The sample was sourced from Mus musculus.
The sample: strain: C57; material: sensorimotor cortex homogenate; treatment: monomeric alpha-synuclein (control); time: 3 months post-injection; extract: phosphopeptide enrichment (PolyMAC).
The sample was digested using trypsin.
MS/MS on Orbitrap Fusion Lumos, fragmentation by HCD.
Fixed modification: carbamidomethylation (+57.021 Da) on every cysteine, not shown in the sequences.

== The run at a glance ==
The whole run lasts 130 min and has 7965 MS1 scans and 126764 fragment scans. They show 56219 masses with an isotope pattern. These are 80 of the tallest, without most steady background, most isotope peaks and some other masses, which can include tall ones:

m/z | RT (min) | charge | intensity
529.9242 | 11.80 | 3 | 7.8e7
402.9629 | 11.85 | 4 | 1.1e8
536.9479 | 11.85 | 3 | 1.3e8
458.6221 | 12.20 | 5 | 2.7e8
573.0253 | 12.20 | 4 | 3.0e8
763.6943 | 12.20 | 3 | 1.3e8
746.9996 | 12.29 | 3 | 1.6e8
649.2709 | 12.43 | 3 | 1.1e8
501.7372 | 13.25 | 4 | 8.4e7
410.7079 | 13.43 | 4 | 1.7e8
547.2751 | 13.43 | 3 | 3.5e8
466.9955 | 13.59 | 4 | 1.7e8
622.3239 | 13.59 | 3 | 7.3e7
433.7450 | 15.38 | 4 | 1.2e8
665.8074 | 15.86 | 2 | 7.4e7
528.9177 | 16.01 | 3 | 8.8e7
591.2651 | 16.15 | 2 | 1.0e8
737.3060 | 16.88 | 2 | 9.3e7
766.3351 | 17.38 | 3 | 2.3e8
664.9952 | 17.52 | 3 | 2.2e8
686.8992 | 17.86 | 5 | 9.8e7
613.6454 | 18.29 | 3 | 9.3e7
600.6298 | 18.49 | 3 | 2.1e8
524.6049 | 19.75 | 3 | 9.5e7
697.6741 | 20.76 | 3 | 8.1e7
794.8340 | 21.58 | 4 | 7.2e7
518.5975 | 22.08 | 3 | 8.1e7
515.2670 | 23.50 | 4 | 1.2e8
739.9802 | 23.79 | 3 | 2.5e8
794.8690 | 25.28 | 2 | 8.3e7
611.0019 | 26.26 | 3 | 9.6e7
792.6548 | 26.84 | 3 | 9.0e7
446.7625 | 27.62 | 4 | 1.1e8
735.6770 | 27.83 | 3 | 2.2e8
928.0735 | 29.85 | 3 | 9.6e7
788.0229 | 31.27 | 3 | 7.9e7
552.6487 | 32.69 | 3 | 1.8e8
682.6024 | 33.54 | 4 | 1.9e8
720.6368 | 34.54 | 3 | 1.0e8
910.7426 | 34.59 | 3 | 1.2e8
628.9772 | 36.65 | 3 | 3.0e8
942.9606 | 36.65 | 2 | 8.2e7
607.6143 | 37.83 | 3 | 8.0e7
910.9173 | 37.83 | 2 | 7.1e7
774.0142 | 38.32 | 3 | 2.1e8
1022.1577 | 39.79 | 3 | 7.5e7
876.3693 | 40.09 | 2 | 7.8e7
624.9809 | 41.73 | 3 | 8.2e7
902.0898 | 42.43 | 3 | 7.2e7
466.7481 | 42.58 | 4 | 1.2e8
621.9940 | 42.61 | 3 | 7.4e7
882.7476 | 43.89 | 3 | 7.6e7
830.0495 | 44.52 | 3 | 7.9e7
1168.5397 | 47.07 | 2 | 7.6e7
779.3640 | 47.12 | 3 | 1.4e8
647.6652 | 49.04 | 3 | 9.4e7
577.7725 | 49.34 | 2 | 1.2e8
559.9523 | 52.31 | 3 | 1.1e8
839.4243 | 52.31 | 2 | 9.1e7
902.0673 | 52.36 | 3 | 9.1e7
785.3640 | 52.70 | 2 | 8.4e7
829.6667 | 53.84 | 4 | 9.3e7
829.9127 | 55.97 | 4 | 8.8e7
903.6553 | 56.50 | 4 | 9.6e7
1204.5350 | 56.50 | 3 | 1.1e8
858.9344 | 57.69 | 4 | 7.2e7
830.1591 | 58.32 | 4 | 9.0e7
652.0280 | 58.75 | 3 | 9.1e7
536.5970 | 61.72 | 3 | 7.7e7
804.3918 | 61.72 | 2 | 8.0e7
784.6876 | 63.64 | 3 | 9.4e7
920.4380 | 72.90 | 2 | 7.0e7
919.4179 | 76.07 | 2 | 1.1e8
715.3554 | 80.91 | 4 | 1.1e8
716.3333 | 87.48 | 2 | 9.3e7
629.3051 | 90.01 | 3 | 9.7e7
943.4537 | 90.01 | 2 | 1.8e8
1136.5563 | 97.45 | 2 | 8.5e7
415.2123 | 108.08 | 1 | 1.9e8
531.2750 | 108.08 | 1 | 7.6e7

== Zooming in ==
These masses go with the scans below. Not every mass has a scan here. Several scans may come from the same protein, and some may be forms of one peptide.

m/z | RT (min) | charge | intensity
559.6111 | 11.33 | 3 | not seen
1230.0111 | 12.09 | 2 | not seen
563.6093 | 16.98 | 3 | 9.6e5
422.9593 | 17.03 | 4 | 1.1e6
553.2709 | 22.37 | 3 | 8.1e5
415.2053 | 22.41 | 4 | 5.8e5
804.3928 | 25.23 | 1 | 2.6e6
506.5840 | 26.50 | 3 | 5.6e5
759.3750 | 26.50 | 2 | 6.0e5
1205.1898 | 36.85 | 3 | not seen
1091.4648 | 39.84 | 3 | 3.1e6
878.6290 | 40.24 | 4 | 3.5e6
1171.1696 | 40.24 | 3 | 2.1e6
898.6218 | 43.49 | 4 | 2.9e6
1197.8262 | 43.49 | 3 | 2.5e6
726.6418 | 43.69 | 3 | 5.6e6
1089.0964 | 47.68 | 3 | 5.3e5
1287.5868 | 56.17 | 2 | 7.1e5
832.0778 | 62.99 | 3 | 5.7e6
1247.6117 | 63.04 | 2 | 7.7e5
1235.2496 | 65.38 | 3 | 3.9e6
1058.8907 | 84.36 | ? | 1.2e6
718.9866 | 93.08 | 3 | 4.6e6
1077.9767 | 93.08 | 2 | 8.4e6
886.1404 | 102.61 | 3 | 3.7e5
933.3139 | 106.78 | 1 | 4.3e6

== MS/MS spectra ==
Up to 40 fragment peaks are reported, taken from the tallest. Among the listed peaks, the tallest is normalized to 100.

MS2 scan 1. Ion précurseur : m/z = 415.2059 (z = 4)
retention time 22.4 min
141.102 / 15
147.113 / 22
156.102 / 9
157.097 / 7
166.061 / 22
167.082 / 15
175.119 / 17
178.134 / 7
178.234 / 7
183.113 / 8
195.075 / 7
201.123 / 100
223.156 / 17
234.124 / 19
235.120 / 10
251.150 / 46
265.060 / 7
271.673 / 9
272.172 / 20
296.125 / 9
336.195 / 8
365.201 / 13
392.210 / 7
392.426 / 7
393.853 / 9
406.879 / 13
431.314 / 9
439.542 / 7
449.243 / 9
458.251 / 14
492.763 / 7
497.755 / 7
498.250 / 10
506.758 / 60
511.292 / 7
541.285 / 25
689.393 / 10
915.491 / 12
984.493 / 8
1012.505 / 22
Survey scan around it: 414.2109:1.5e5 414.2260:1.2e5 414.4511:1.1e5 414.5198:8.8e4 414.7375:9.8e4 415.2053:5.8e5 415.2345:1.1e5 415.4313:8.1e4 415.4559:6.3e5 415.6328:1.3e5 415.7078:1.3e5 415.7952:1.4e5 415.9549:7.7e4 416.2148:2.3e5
Sequence: DLLHPS(ph)PEEEKRK
Estimated confidence: very strong, 99%
Peak identities: 147.113 y1 | 431.314 y3 | 689.393 y5 | 915.491 y7 | 458.251 y7++ | 393.853 y9+++ | 439.542 y10+++ | 271.673 y4-H2O++ | 336.195 y5-H2O++ | 449.243 y7-H2O++ | 492.763 y8-H3PO4++ | 541.285 y9-H3PO4++ | 201.123 a2

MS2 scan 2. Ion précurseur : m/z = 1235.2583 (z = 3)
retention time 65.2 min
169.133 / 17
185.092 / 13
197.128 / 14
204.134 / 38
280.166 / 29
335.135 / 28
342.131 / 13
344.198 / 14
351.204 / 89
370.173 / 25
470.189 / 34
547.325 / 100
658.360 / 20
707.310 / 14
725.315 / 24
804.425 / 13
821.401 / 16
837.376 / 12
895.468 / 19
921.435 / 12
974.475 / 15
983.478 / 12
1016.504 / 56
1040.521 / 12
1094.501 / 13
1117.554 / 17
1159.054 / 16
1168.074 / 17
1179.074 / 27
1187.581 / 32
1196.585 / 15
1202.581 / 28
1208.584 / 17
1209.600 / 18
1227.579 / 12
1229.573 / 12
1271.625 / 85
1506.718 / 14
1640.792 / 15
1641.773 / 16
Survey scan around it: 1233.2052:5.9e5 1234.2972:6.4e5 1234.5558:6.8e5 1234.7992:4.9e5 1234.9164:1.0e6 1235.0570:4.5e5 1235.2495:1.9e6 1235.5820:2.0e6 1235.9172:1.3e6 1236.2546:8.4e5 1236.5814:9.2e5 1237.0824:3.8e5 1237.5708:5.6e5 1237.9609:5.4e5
Sequence: EGS(ph)PLKEESLAREDSPLGSPGSQPGTPDEQPVFGK picked at isotope +1
Estimated confidence: very weak, 25%
Competing matches: EGSPLKEESLAREDS(ph)PLGSPGSQPGTPDEQPVFGK picked at isotope +1 (very weak, 15%); EGSPLKEESLAREDSPLGS(ph)PGSQPGTPDEQPVFGK picked at isotope +1 (very weak, 10%)
Peak identities (first sequence): 204.134 y2 | 351.204 y3 | 547.325 y5 | 804.425 y7 | 1016.504 y9 | 1117.554 y10 | 1271.625 y12 | 1640.792 y16 | 658.360 y6-NH3 | 169.133 int. PV-CO | 185.092 int. SP | 197.128 int. PV | 342.131 int. PDE | 344.198 int. PVF | 370.173 int. PGSQ | 470.189 int. PDEQ

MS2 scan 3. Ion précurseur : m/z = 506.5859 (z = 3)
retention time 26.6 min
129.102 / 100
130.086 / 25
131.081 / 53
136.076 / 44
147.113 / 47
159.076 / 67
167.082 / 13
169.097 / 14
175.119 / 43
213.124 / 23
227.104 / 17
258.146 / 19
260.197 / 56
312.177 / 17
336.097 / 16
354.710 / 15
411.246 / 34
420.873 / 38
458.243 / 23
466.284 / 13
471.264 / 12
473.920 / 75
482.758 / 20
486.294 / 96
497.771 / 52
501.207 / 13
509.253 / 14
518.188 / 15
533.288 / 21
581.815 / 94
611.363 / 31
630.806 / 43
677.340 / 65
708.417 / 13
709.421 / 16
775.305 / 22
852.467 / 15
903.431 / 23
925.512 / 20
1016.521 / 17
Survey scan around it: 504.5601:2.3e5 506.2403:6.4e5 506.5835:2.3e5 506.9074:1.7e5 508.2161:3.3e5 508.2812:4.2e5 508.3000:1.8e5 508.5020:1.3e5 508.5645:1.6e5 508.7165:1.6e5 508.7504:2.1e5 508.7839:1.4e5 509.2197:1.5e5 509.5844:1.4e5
Sequence: SAVPAS(ph)PARDPELK
Estimated confidence: very strong, 99%
Peak identities: 147.113 y1 | 260.197 y2 | 486.294 y4 | 925.512 y8 | 630.806 y11++ | 420.873 y11+++ | 159.076 b2 | 258.146 b3 | 129.102 y1-H2O | 130.086 y1-NH3 | 497.771 y9-H3PO4++ | 533.288 y10-H3PO4++ | 581.815 y11-H3PO4++ | 131.081 a2 | 473.920 precursor-H3PO4+++ | 169.097 int. PA | 227.104 int. PE | 336.097 int. PAS(ph)
Probably co-isolated: QEYDESGPSIVHR, charge 3, m/z 506.24; its peaks: 175.119 y1 | 312.177 y2 | 411.246 y3 | 611.363 y5 | 708.417 y6 | 852.467 y8

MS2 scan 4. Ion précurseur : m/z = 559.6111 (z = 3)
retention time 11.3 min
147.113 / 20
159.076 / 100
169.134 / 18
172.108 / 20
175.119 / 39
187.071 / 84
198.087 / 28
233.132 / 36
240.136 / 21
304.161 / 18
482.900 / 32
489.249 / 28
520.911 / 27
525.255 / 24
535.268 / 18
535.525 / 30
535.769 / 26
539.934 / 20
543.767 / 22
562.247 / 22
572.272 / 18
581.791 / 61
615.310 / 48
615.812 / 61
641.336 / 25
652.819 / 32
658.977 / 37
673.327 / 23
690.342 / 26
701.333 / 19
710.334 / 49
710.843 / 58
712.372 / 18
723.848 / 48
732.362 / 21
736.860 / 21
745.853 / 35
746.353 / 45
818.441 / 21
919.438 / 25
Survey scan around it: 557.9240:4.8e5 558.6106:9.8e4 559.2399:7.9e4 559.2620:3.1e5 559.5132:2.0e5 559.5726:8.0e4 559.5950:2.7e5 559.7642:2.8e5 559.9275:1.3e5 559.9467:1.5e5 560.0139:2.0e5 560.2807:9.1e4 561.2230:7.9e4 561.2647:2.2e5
Sequence: none found

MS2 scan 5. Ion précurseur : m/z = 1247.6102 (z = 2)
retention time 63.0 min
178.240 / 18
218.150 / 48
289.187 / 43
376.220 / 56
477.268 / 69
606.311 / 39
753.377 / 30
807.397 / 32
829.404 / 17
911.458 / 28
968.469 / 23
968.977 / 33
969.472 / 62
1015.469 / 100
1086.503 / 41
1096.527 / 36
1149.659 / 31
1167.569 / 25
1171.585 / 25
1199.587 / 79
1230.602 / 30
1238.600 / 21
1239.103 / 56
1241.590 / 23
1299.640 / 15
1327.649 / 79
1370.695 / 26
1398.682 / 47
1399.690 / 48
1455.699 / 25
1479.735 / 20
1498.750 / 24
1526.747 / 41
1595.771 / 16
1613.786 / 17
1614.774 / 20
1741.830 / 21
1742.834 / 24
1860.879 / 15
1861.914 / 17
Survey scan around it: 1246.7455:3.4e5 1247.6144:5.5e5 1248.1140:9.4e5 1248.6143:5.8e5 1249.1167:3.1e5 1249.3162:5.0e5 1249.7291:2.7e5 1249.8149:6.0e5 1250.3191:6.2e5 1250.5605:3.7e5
Sequence: LSELDDRADALQAGASQFETSAAK
Estimated confidence: very strong, 99%
Peak identities: 218.150 y2 | 289.187 y3 | 376.220 y4 | 477.268 y5 | 606.311 y6 | 753.377 y7 | 968.469 y9 | 1096.527 y11 | 1167.569 y12 | 1479.735 y15 | 911.458 y18++ | 968.977 y19++ | 829.404 b7 | 1015.469 b9 | 1086.503 b10 | 1199.587 b11 | 1327.649 b12 | 1398.682 b13 | 1455.699 b14 | 1526.747 b15 | 1613.786 b16 | 807.397 b16++ | 1741.830 b17 | 1595.771 b16-H2O | 1370.695 a13 | 1498.750 a15 | 1238.600 precursor-H2O++ | 1239.103 precursor-NH3++ | 969.472 y19++ 13C | 1399.690 b13 13C | 1742.834 b17 13C

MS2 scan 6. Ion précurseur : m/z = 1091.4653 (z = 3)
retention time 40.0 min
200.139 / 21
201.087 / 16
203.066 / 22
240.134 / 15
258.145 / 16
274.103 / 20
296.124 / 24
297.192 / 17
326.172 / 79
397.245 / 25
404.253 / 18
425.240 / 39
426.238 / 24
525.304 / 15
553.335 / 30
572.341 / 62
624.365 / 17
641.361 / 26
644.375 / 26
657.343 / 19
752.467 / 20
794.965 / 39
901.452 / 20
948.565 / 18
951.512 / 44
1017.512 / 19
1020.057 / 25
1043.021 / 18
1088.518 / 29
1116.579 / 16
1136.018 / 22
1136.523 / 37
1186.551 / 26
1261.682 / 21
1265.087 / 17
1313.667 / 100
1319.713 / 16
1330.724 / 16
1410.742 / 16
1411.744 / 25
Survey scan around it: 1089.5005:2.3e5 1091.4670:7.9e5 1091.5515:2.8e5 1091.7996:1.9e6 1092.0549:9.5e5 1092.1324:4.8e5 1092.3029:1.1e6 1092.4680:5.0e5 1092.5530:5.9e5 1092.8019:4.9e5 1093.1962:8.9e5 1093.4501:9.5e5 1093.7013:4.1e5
Sequence: SDAEEDGVTGS(ph)QDEEDSKPKAEEDEILNR
Estimated confidence: weak, 50%
Competing matches: SDAEEDGVTGSQDEEDS(ph)KPKAEEDEILNR (very weak, 35%)
Peak identities (first sequence): 644.375 y5 | 1088.518 y9 | 1313.667 y11 | 657.343 y11++ | 203.066 b2 | 274.103 b3 | 1136.018 y20-H3PO4++ | 1186.551 y21-H3PO4++ | 240.134 int. GVT-H2O | 258.145 int. GVT | 297.192 int. PKA | 426.238 int. PKAE | 1136.523 y20-H3PO4++ 13C

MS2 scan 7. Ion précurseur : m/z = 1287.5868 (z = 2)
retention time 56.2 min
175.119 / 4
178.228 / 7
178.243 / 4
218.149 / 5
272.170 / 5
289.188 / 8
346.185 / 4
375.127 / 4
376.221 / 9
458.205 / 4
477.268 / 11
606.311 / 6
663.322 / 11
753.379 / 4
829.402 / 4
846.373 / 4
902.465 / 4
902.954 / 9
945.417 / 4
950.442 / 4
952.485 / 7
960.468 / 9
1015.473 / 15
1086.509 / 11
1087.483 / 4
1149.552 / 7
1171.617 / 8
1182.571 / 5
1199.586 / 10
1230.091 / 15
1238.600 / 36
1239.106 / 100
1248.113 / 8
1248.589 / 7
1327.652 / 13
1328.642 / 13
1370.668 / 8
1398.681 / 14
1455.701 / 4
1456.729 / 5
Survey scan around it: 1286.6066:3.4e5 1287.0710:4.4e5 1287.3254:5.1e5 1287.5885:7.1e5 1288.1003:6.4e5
Compared with scan 5, the neutral mass is about 79.95 Da heavier. Shared peaks include that scan's b13, b14, y2, y3, y4, y5, y6 and y7.
Sequence: LSELDDRADALQAGAS(ph)QFETSAAK
Estimated confidence: strong, 90%
Peak identities: 218.149 y2 | 289.188 y3 | 376.221 y4 | 477.268 y5 | 606.311 y6 | 753.379 y7 | 829.402 b7 | 1015.473 b9 | 1086.509 b10 | 1199.586 b11 | 1327.652 b12 | 1398.681 b13 | 1455.701 b14 | 1149.552 y12-H3PO4 | 1182.571 b11-NH3 | 1238.600 precursor-H3PO4++ | 1239.106 precursor-H3PO4++ 13C

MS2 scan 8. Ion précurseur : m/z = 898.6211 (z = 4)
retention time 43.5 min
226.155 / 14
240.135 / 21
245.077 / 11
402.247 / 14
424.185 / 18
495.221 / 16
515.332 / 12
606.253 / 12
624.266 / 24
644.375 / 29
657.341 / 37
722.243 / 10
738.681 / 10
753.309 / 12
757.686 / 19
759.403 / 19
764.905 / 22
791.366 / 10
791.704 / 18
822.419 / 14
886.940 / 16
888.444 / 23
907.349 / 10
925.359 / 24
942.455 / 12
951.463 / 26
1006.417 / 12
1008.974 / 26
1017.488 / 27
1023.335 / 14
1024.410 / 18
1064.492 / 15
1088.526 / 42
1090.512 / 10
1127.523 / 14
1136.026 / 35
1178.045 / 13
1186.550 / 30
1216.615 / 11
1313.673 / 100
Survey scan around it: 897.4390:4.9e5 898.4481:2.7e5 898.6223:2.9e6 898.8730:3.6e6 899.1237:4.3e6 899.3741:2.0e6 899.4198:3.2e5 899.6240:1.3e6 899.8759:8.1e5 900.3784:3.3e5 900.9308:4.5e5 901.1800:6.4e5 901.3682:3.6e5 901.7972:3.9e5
Sequence: (pyro)-QKS(ph)DAEEDGVTGS(ph)QDEEDSKPKAEEDEILNR
Estimated confidence: strong, 85%
Competing matches: (pyro)-QKS(ph)DAEEDGVT(ph)GSQDEEDSKPKAEEDEILNR (very weak, 10%)
Peak identities (first sequence): 402.247 y3 | 515.332 y4 | 644.375 y5 | 759.403 y6 | 888.444 y7 | 1017.488 y8 | 1088.526 y9 | 1216.615 y10 | 1313.673 y11 | 657.341 y11++ | 764.905 y13++ | 822.419 y14++ | 886.940 y15++ | 951.463 y16++ | 1008.974 y17++ | 240.135 b2 | 722.243 b6 | 1023.335 b9 | 942.455 y16-H2O++ | 1064.492 y18-NH3++ | 1136.026 y20-H3PO4++ | 1186.550 y21-H3PO4++ | 424.185 b4-H3PO4 | 495.221 b5-H3PO4 | 624.266 b6-H3PO4 | 753.309 b7-H3PO4 | 925.359 b9-H3PO4 | 226.155 int. KP | 245.077 int. ED

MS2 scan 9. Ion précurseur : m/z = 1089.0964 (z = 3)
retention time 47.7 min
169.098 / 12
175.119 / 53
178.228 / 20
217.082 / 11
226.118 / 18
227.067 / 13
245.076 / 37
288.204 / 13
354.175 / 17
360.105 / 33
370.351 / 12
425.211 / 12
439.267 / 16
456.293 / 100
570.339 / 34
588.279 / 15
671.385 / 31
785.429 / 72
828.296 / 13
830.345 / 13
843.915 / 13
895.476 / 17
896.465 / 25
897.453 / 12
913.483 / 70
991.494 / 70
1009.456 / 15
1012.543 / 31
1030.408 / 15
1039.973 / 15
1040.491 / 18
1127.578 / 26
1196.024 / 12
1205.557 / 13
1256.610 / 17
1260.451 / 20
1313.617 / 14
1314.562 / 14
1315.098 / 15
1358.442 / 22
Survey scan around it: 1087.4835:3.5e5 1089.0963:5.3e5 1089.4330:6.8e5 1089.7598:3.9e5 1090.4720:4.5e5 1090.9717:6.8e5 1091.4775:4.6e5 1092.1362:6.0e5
Sequence: APQQYS(ph)EDEDDYEDEDEDVQNTNPAIR
Estimated confidence: strong, 95%
Peak identities: 175.119 y1 | 288.204 y2 | 456.293 y4 | 570.339 y5 | 671.385 y6 | 785.429 y7 | 913.483 y8 | 1012.543 y9 | 1127.578 y10 | 1256.610 y11 | 169.098 b2 | 425.211 b4 | 588.279 b5 | 1358.442 b11 | 439.267 y4-NH3 | 895.476 y8-H2O | 896.465 y8-NH3 | 1030.408 b9-H3PO4 | 1260.451 b11-H3PO4 | 217.082 int. ED-CO | 226.118 int. PQ | 227.067 int. ED-H2O | 245.076 int. ED | 354.175 int. PQQ | 360.105 int. DED

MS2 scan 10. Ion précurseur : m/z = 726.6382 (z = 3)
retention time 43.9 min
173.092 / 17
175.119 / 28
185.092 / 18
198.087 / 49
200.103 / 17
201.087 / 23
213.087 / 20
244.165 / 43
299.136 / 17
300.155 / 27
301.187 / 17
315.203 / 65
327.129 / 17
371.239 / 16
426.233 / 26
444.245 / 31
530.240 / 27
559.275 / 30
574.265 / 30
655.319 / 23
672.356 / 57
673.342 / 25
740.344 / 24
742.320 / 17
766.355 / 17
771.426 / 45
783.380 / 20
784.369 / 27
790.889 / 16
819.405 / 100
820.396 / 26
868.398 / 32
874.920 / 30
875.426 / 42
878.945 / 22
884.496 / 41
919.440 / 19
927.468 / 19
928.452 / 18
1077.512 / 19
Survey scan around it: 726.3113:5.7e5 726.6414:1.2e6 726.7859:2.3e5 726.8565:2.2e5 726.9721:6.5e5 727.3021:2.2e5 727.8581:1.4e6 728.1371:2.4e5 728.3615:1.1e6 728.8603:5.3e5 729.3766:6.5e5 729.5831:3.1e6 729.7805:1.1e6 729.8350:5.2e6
Sequence: GS(ph)AEGS(ph)SDEEGKLVIDEPAK
Estimated confidence: very weak, 30%
Competing matches: GS(ph)AEGSS(ph)DEEGKLVIDEPAK (very weak, 30%); GSAEGS(ph)S(ph)DEEGKLVIDEPAK (very weak, 30%)
Peak identities (first sequence): 315.203 y3 | 444.245 y4 | 559.275 y5 | 672.356 y6 | 771.426 y7 | 426.233 y4-H2O | 868.398 y16-H2O++ | 928.452 y18-H3PO4++ | 198.087 b3-H3PO4 | 327.129 b4-H3PO4

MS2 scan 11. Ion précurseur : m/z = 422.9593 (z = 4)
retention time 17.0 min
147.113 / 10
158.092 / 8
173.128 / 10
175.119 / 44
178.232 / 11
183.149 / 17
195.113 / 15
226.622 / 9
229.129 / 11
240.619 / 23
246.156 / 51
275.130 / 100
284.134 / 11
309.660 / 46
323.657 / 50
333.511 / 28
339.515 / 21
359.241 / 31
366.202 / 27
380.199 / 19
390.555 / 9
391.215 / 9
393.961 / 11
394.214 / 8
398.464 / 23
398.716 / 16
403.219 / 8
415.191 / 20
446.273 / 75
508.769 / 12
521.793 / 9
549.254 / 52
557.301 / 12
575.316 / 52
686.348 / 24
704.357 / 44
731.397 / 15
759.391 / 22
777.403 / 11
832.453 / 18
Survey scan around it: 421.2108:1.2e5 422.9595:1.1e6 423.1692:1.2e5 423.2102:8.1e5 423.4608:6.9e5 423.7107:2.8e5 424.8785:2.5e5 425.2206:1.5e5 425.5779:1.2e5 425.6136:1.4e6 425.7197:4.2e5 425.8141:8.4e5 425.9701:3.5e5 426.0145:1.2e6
Sequence: HREGS(ph)PLKEESLAR
Estimated confidence: very strong, 99%
Peak identities: 175.119 y1 | 246.156 y2 | 359.241 y3 | 446.273 y4 | 575.316 y5 | 704.357 y6 | 832.453 y7 | 521.793 y9++ | 240.619 b4++ | 415.191 b10+++ | 158.092 y1-NH3 | 229.129 y2-NH3 | 557.301 y5-H2O | 686.348 y6-H2O | 549.254 b5-H3PO4 | 275.130 b5-H3PO4++ | 323.657 b6-H3PO4++ | 759.391 b7-H3PO4 | 380.199 b7-H3PO4++ | 508.769 b9-H3PO4++ | 398.464 precursor-H3PO4++++ | 398.716 precursor-H3PO4++++ 13C

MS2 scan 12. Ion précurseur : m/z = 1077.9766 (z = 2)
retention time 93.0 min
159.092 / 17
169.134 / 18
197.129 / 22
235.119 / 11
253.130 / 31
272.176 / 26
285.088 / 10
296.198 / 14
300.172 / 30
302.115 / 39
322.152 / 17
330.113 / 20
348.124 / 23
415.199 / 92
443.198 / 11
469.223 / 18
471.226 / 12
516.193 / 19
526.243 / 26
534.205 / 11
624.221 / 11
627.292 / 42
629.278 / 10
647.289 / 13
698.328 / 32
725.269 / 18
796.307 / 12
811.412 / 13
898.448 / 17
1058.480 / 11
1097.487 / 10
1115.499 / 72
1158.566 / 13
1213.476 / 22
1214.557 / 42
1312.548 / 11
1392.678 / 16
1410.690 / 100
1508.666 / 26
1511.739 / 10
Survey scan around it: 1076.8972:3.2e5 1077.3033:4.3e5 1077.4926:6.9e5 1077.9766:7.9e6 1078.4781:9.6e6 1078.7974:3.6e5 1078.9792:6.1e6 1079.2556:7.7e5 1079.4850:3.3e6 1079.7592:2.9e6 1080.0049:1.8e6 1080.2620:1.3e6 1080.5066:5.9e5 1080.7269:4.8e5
Sequence: IWDMTPVVGCSLATGFS(ph)PH
Estimated confidence: very strong, 99%
Peak identities: 253.130 y2 | 624.221 y5 | 725.269 y6 | 796.307 y7 | 1213.476 y11 | 1312.548 y12 | 1508.666 y14 | 300.172 b2 | 415.199 b3 | 647.289 b5 | 235.119 y2-H2O | 322.152 y3-H3PO4 | 469.223 y4-H3PO4 | 526.243 y5-H3PO4 | 627.292 y6-H3PO4 | 698.328 y7-H3PO4 | 811.412 y8-H3PO4 | 898.448 y9-H3PO4 | 1058.480 y10-H3PO4 | 1115.499 y11-H3PO4 | 1214.557 y12-H3PO4 | 1410.690 y14-H3PO4 | 1511.739 y15-H3PO4 | 629.278 b5-H2O | 272.176 a2 | 169.134 int. PV-CO | 197.129 int. PV | 296.198 int. PVV | 302.115 int. WD | 330.113 int. DMT-H2O | 348.124 int. DMT | 534.205 int. WDMT | 159.092 immonium W

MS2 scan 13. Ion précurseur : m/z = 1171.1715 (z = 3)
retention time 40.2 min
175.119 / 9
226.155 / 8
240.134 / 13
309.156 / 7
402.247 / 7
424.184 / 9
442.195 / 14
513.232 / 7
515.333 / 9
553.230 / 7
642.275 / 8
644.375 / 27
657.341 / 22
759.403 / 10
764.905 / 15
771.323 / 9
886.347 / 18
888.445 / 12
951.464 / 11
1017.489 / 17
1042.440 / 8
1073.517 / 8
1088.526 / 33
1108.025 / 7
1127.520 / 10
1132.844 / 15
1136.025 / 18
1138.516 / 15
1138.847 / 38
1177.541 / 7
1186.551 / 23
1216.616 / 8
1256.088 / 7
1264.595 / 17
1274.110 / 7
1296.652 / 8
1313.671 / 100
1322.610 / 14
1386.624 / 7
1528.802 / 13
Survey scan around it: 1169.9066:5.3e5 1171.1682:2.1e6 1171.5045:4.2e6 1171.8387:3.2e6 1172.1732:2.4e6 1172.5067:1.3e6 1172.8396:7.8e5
Compared with scan 8, this peptide measures about 79.96 Da lighter. Recurring here: scan 8's y7, y8, y9, y10, y11, y11++, y13++ and y16++. Moved by the same mass: scan 8's b6 to 642.275.
Sequence: (pyro)-QKSDAEEDGVTGS(ph)QDEEDSKPKAEEDEILNR
Estimated confidence: strong, 95%
Competing matches: (pyro)-QKSDAEEDGVT(ph)GSQDEEDSKPKAEEDEILNR (very weak, 5%)
Peak identities (first sequence): 175.119 y1 | 402.247 y3 | 515.333 y4 | 644.375 y5 | 759.403 y6 | 888.445 y7 | 1017.489 y8 | 1088.526 y9 | 1216.616 y10 | 1313.671 y11 | 657.341 y11++ | 1528.802 y13 | 764.905 y13++ | 951.464 y16++ | 240.134 b2 | 442.195 b4 | 513.232 b5 | 642.275 b6 | 771.323 b7 | 886.347 b8 | 1042.440 b10 | 1296.652 y11-NH3 | 1136.025 y20-H3PO4++ | 1186.551 y21-H3PO4++ | 1264.595 y23-H3PO4++ | 1386.624 y25-H3PO4++ | 309.156 b3-H2O | 424.184 b4-H2O | 1138.516 precursor-H3PO4+++ | 226.155 int. KP | 1138.847 precursor-H3PO4+++ 13C

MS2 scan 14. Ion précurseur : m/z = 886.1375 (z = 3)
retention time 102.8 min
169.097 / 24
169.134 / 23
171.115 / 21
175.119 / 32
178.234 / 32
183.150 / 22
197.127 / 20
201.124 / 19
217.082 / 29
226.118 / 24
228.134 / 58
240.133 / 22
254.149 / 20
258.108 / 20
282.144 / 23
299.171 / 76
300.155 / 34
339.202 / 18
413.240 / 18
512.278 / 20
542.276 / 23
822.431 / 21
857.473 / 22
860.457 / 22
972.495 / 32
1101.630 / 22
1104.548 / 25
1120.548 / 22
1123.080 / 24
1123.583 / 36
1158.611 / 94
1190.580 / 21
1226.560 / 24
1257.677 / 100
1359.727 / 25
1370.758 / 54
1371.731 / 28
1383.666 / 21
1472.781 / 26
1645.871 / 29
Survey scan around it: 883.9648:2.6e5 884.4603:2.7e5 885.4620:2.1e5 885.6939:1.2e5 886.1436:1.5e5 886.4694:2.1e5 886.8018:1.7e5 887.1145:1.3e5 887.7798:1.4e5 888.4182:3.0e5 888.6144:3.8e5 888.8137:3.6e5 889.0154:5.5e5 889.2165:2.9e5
Sequence: INALTAASEAACLIVSVDETIKNPR
Estimated confidence: strong, 90%
Peak identities: 175.119 y1 | 857.473 y7 | 972.495 y8 | 1158.611 y10 | 1257.677 y11 | 1370.758 y12 | 822.431 y14++ | 1123.080 y21++ | 228.134 b2 | 299.171 b3 | 282.144 b3-NH3 | 217.082 int. SE | 1123.583 y21++ 13C

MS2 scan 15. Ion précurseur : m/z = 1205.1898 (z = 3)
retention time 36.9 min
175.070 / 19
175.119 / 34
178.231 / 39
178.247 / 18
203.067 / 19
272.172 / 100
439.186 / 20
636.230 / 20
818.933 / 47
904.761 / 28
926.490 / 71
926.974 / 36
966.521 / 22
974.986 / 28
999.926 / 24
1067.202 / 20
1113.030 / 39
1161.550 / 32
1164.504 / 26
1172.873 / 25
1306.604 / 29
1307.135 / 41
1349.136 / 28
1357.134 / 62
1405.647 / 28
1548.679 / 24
Sequence: SDAEEDGVTGSQDEEDSKPKAEEDEILNRS(ph)PR picked at isotope +1
Estimated confidence: weak, 45%
Competing matches: SDAEEDGVTGSQDEEDS(ph)KPKAEEDEILN(deam)RSPR (very weak, 5%)
Peak identities (first sequence): 175.119 y1 | 272.172 y2 | 974.986 y16++ | 1161.550 y19++ | 1405.647 y24++ | 203.067 b2 | 175.070 a2

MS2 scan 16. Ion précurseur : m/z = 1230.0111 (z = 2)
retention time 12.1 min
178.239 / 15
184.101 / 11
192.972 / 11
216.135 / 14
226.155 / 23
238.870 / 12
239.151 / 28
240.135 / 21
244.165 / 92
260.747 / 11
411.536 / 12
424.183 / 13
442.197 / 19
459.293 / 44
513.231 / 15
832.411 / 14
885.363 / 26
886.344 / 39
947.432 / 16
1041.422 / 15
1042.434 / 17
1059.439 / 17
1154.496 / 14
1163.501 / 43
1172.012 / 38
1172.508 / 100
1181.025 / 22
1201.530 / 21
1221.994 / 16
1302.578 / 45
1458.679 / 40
Sequence: QKSDAEEDGVTGS(ph)QDEEDSKPK
Estimated confidence: moderate, 80%
Competing matches: QKSDAEEDGVT(ph)GSQDEEDSKPK (very weak, 10%)
Peak identities (first sequence): 244.165 y2 | 459.293 y4 | 832.411 y7 | 947.432 y8 | 226.155 y2-H2O | 1201.530 y11-H3PO4 | 1302.578 y12-H3PO4 | 1458.679 y14-H3PO4 | 239.151 b2-H2O | 240.135 b2-NH3 | 442.197 b4-NH3 | 513.231 b5-NH3 | 885.363 b8-H2O | 886.344 b8-NH3 | 1042.434 b10-NH3 | 1181.025 precursor-H3PO4++ | 216.135 int. KS

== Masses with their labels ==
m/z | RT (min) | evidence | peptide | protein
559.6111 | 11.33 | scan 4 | unlabelled | -
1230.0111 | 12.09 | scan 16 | QKSDAEEDGVTGS(ph)QDEEDSKPK (site uncertain) | Canx
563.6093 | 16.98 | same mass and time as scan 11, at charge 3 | HREGS(ph)PLKEESLAR | Ermn
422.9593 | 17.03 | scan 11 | HREGS(ph)PLKEESLAR | Ermn
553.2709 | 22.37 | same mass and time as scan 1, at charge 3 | DLLHPS(ph)PEEEKRK | Rps27
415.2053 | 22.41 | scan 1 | DLLHPS(ph)PEEEKRK | Rps27
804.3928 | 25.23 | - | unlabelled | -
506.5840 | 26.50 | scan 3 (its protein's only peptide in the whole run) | SAVPAS(ph)PARDPELK | Dmac1 (rests on one peptide)
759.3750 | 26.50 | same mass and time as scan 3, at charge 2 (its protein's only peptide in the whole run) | SAVPAS(ph)PARDPELK | Dmac1 (rests on one peptide)
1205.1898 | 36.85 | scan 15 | SDAEEDGVTGSQDEEDSKPKAEEDEILNRS(ph)PR picked at isotope +1 (only a guess) | Canx, if the peptide is right
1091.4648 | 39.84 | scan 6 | SDAEEDGVTGS(ph)QDEEDSKPKAEEDEILNR (site uncertain) | Canx
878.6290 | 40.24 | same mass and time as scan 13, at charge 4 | (pyro)-QKSDAEEDGVTGS(ph)QDEEDSKPKAEEDEILNR (site uncertain) | Canx
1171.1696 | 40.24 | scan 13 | (pyro)-QKSDAEEDGVTGS(ph)QDEEDSKPKAEEDEILNR (site uncertain) | Canx
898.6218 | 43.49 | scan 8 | (pyro)-QKS(ph)DAEEDGVTGS(ph)QDEEDSKPKAEEDEILNR (site uncertain) | Canx
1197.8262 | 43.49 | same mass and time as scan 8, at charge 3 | (pyro)-QKS(ph)DAEEDGVTGS(ph)QDEEDSKPKAEEDEILNR (site uncertain) | Canx
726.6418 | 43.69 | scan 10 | GS(ph)AEGS(ph)SDEEGKLVIDEPAK (site uncertain) | Hdgf
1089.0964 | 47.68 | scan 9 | APQQYS(ph)EDEDDYEDEDEDVQNTNPAIR | Bap1
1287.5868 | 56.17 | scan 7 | LSELDDRADALQAGAS(ph)QFETSAAK | Vamp2 (or a close relative)
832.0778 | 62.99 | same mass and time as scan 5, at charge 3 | LSELDDRADALQAGASQFETSAAK | Vamp2 (or a close relative)
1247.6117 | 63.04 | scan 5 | LSELDDRADALQAGASQFETSAAK | Vamp2 (or a close relative)
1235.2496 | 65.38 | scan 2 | EGS(ph)PLKEESLAREDSPLGSPGSQPGTPDEQPVFGK picked at isotope +1 (only a guess) | Ermn, if the peptide is right
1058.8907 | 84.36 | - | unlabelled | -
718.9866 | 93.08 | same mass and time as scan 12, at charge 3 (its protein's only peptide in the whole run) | IWDMTPVVGCSLATGFS(ph)PH | Wdfy1 (rests on one peptide)
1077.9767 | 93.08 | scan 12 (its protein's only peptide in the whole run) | IWDMTPVVGCSLATGFS(ph)PH | Wdfy1 (rests on one peptide)
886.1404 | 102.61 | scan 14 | INALTAASEAACLIVSVDETIKNPR | Cct7
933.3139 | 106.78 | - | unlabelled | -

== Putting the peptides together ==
- Scans 6, 8, 13 and 16: 3 peptides of Calnexin (Canx, P35564). These scans cover residues 551-581 of its 591 residues. Scan 15 may belong here too.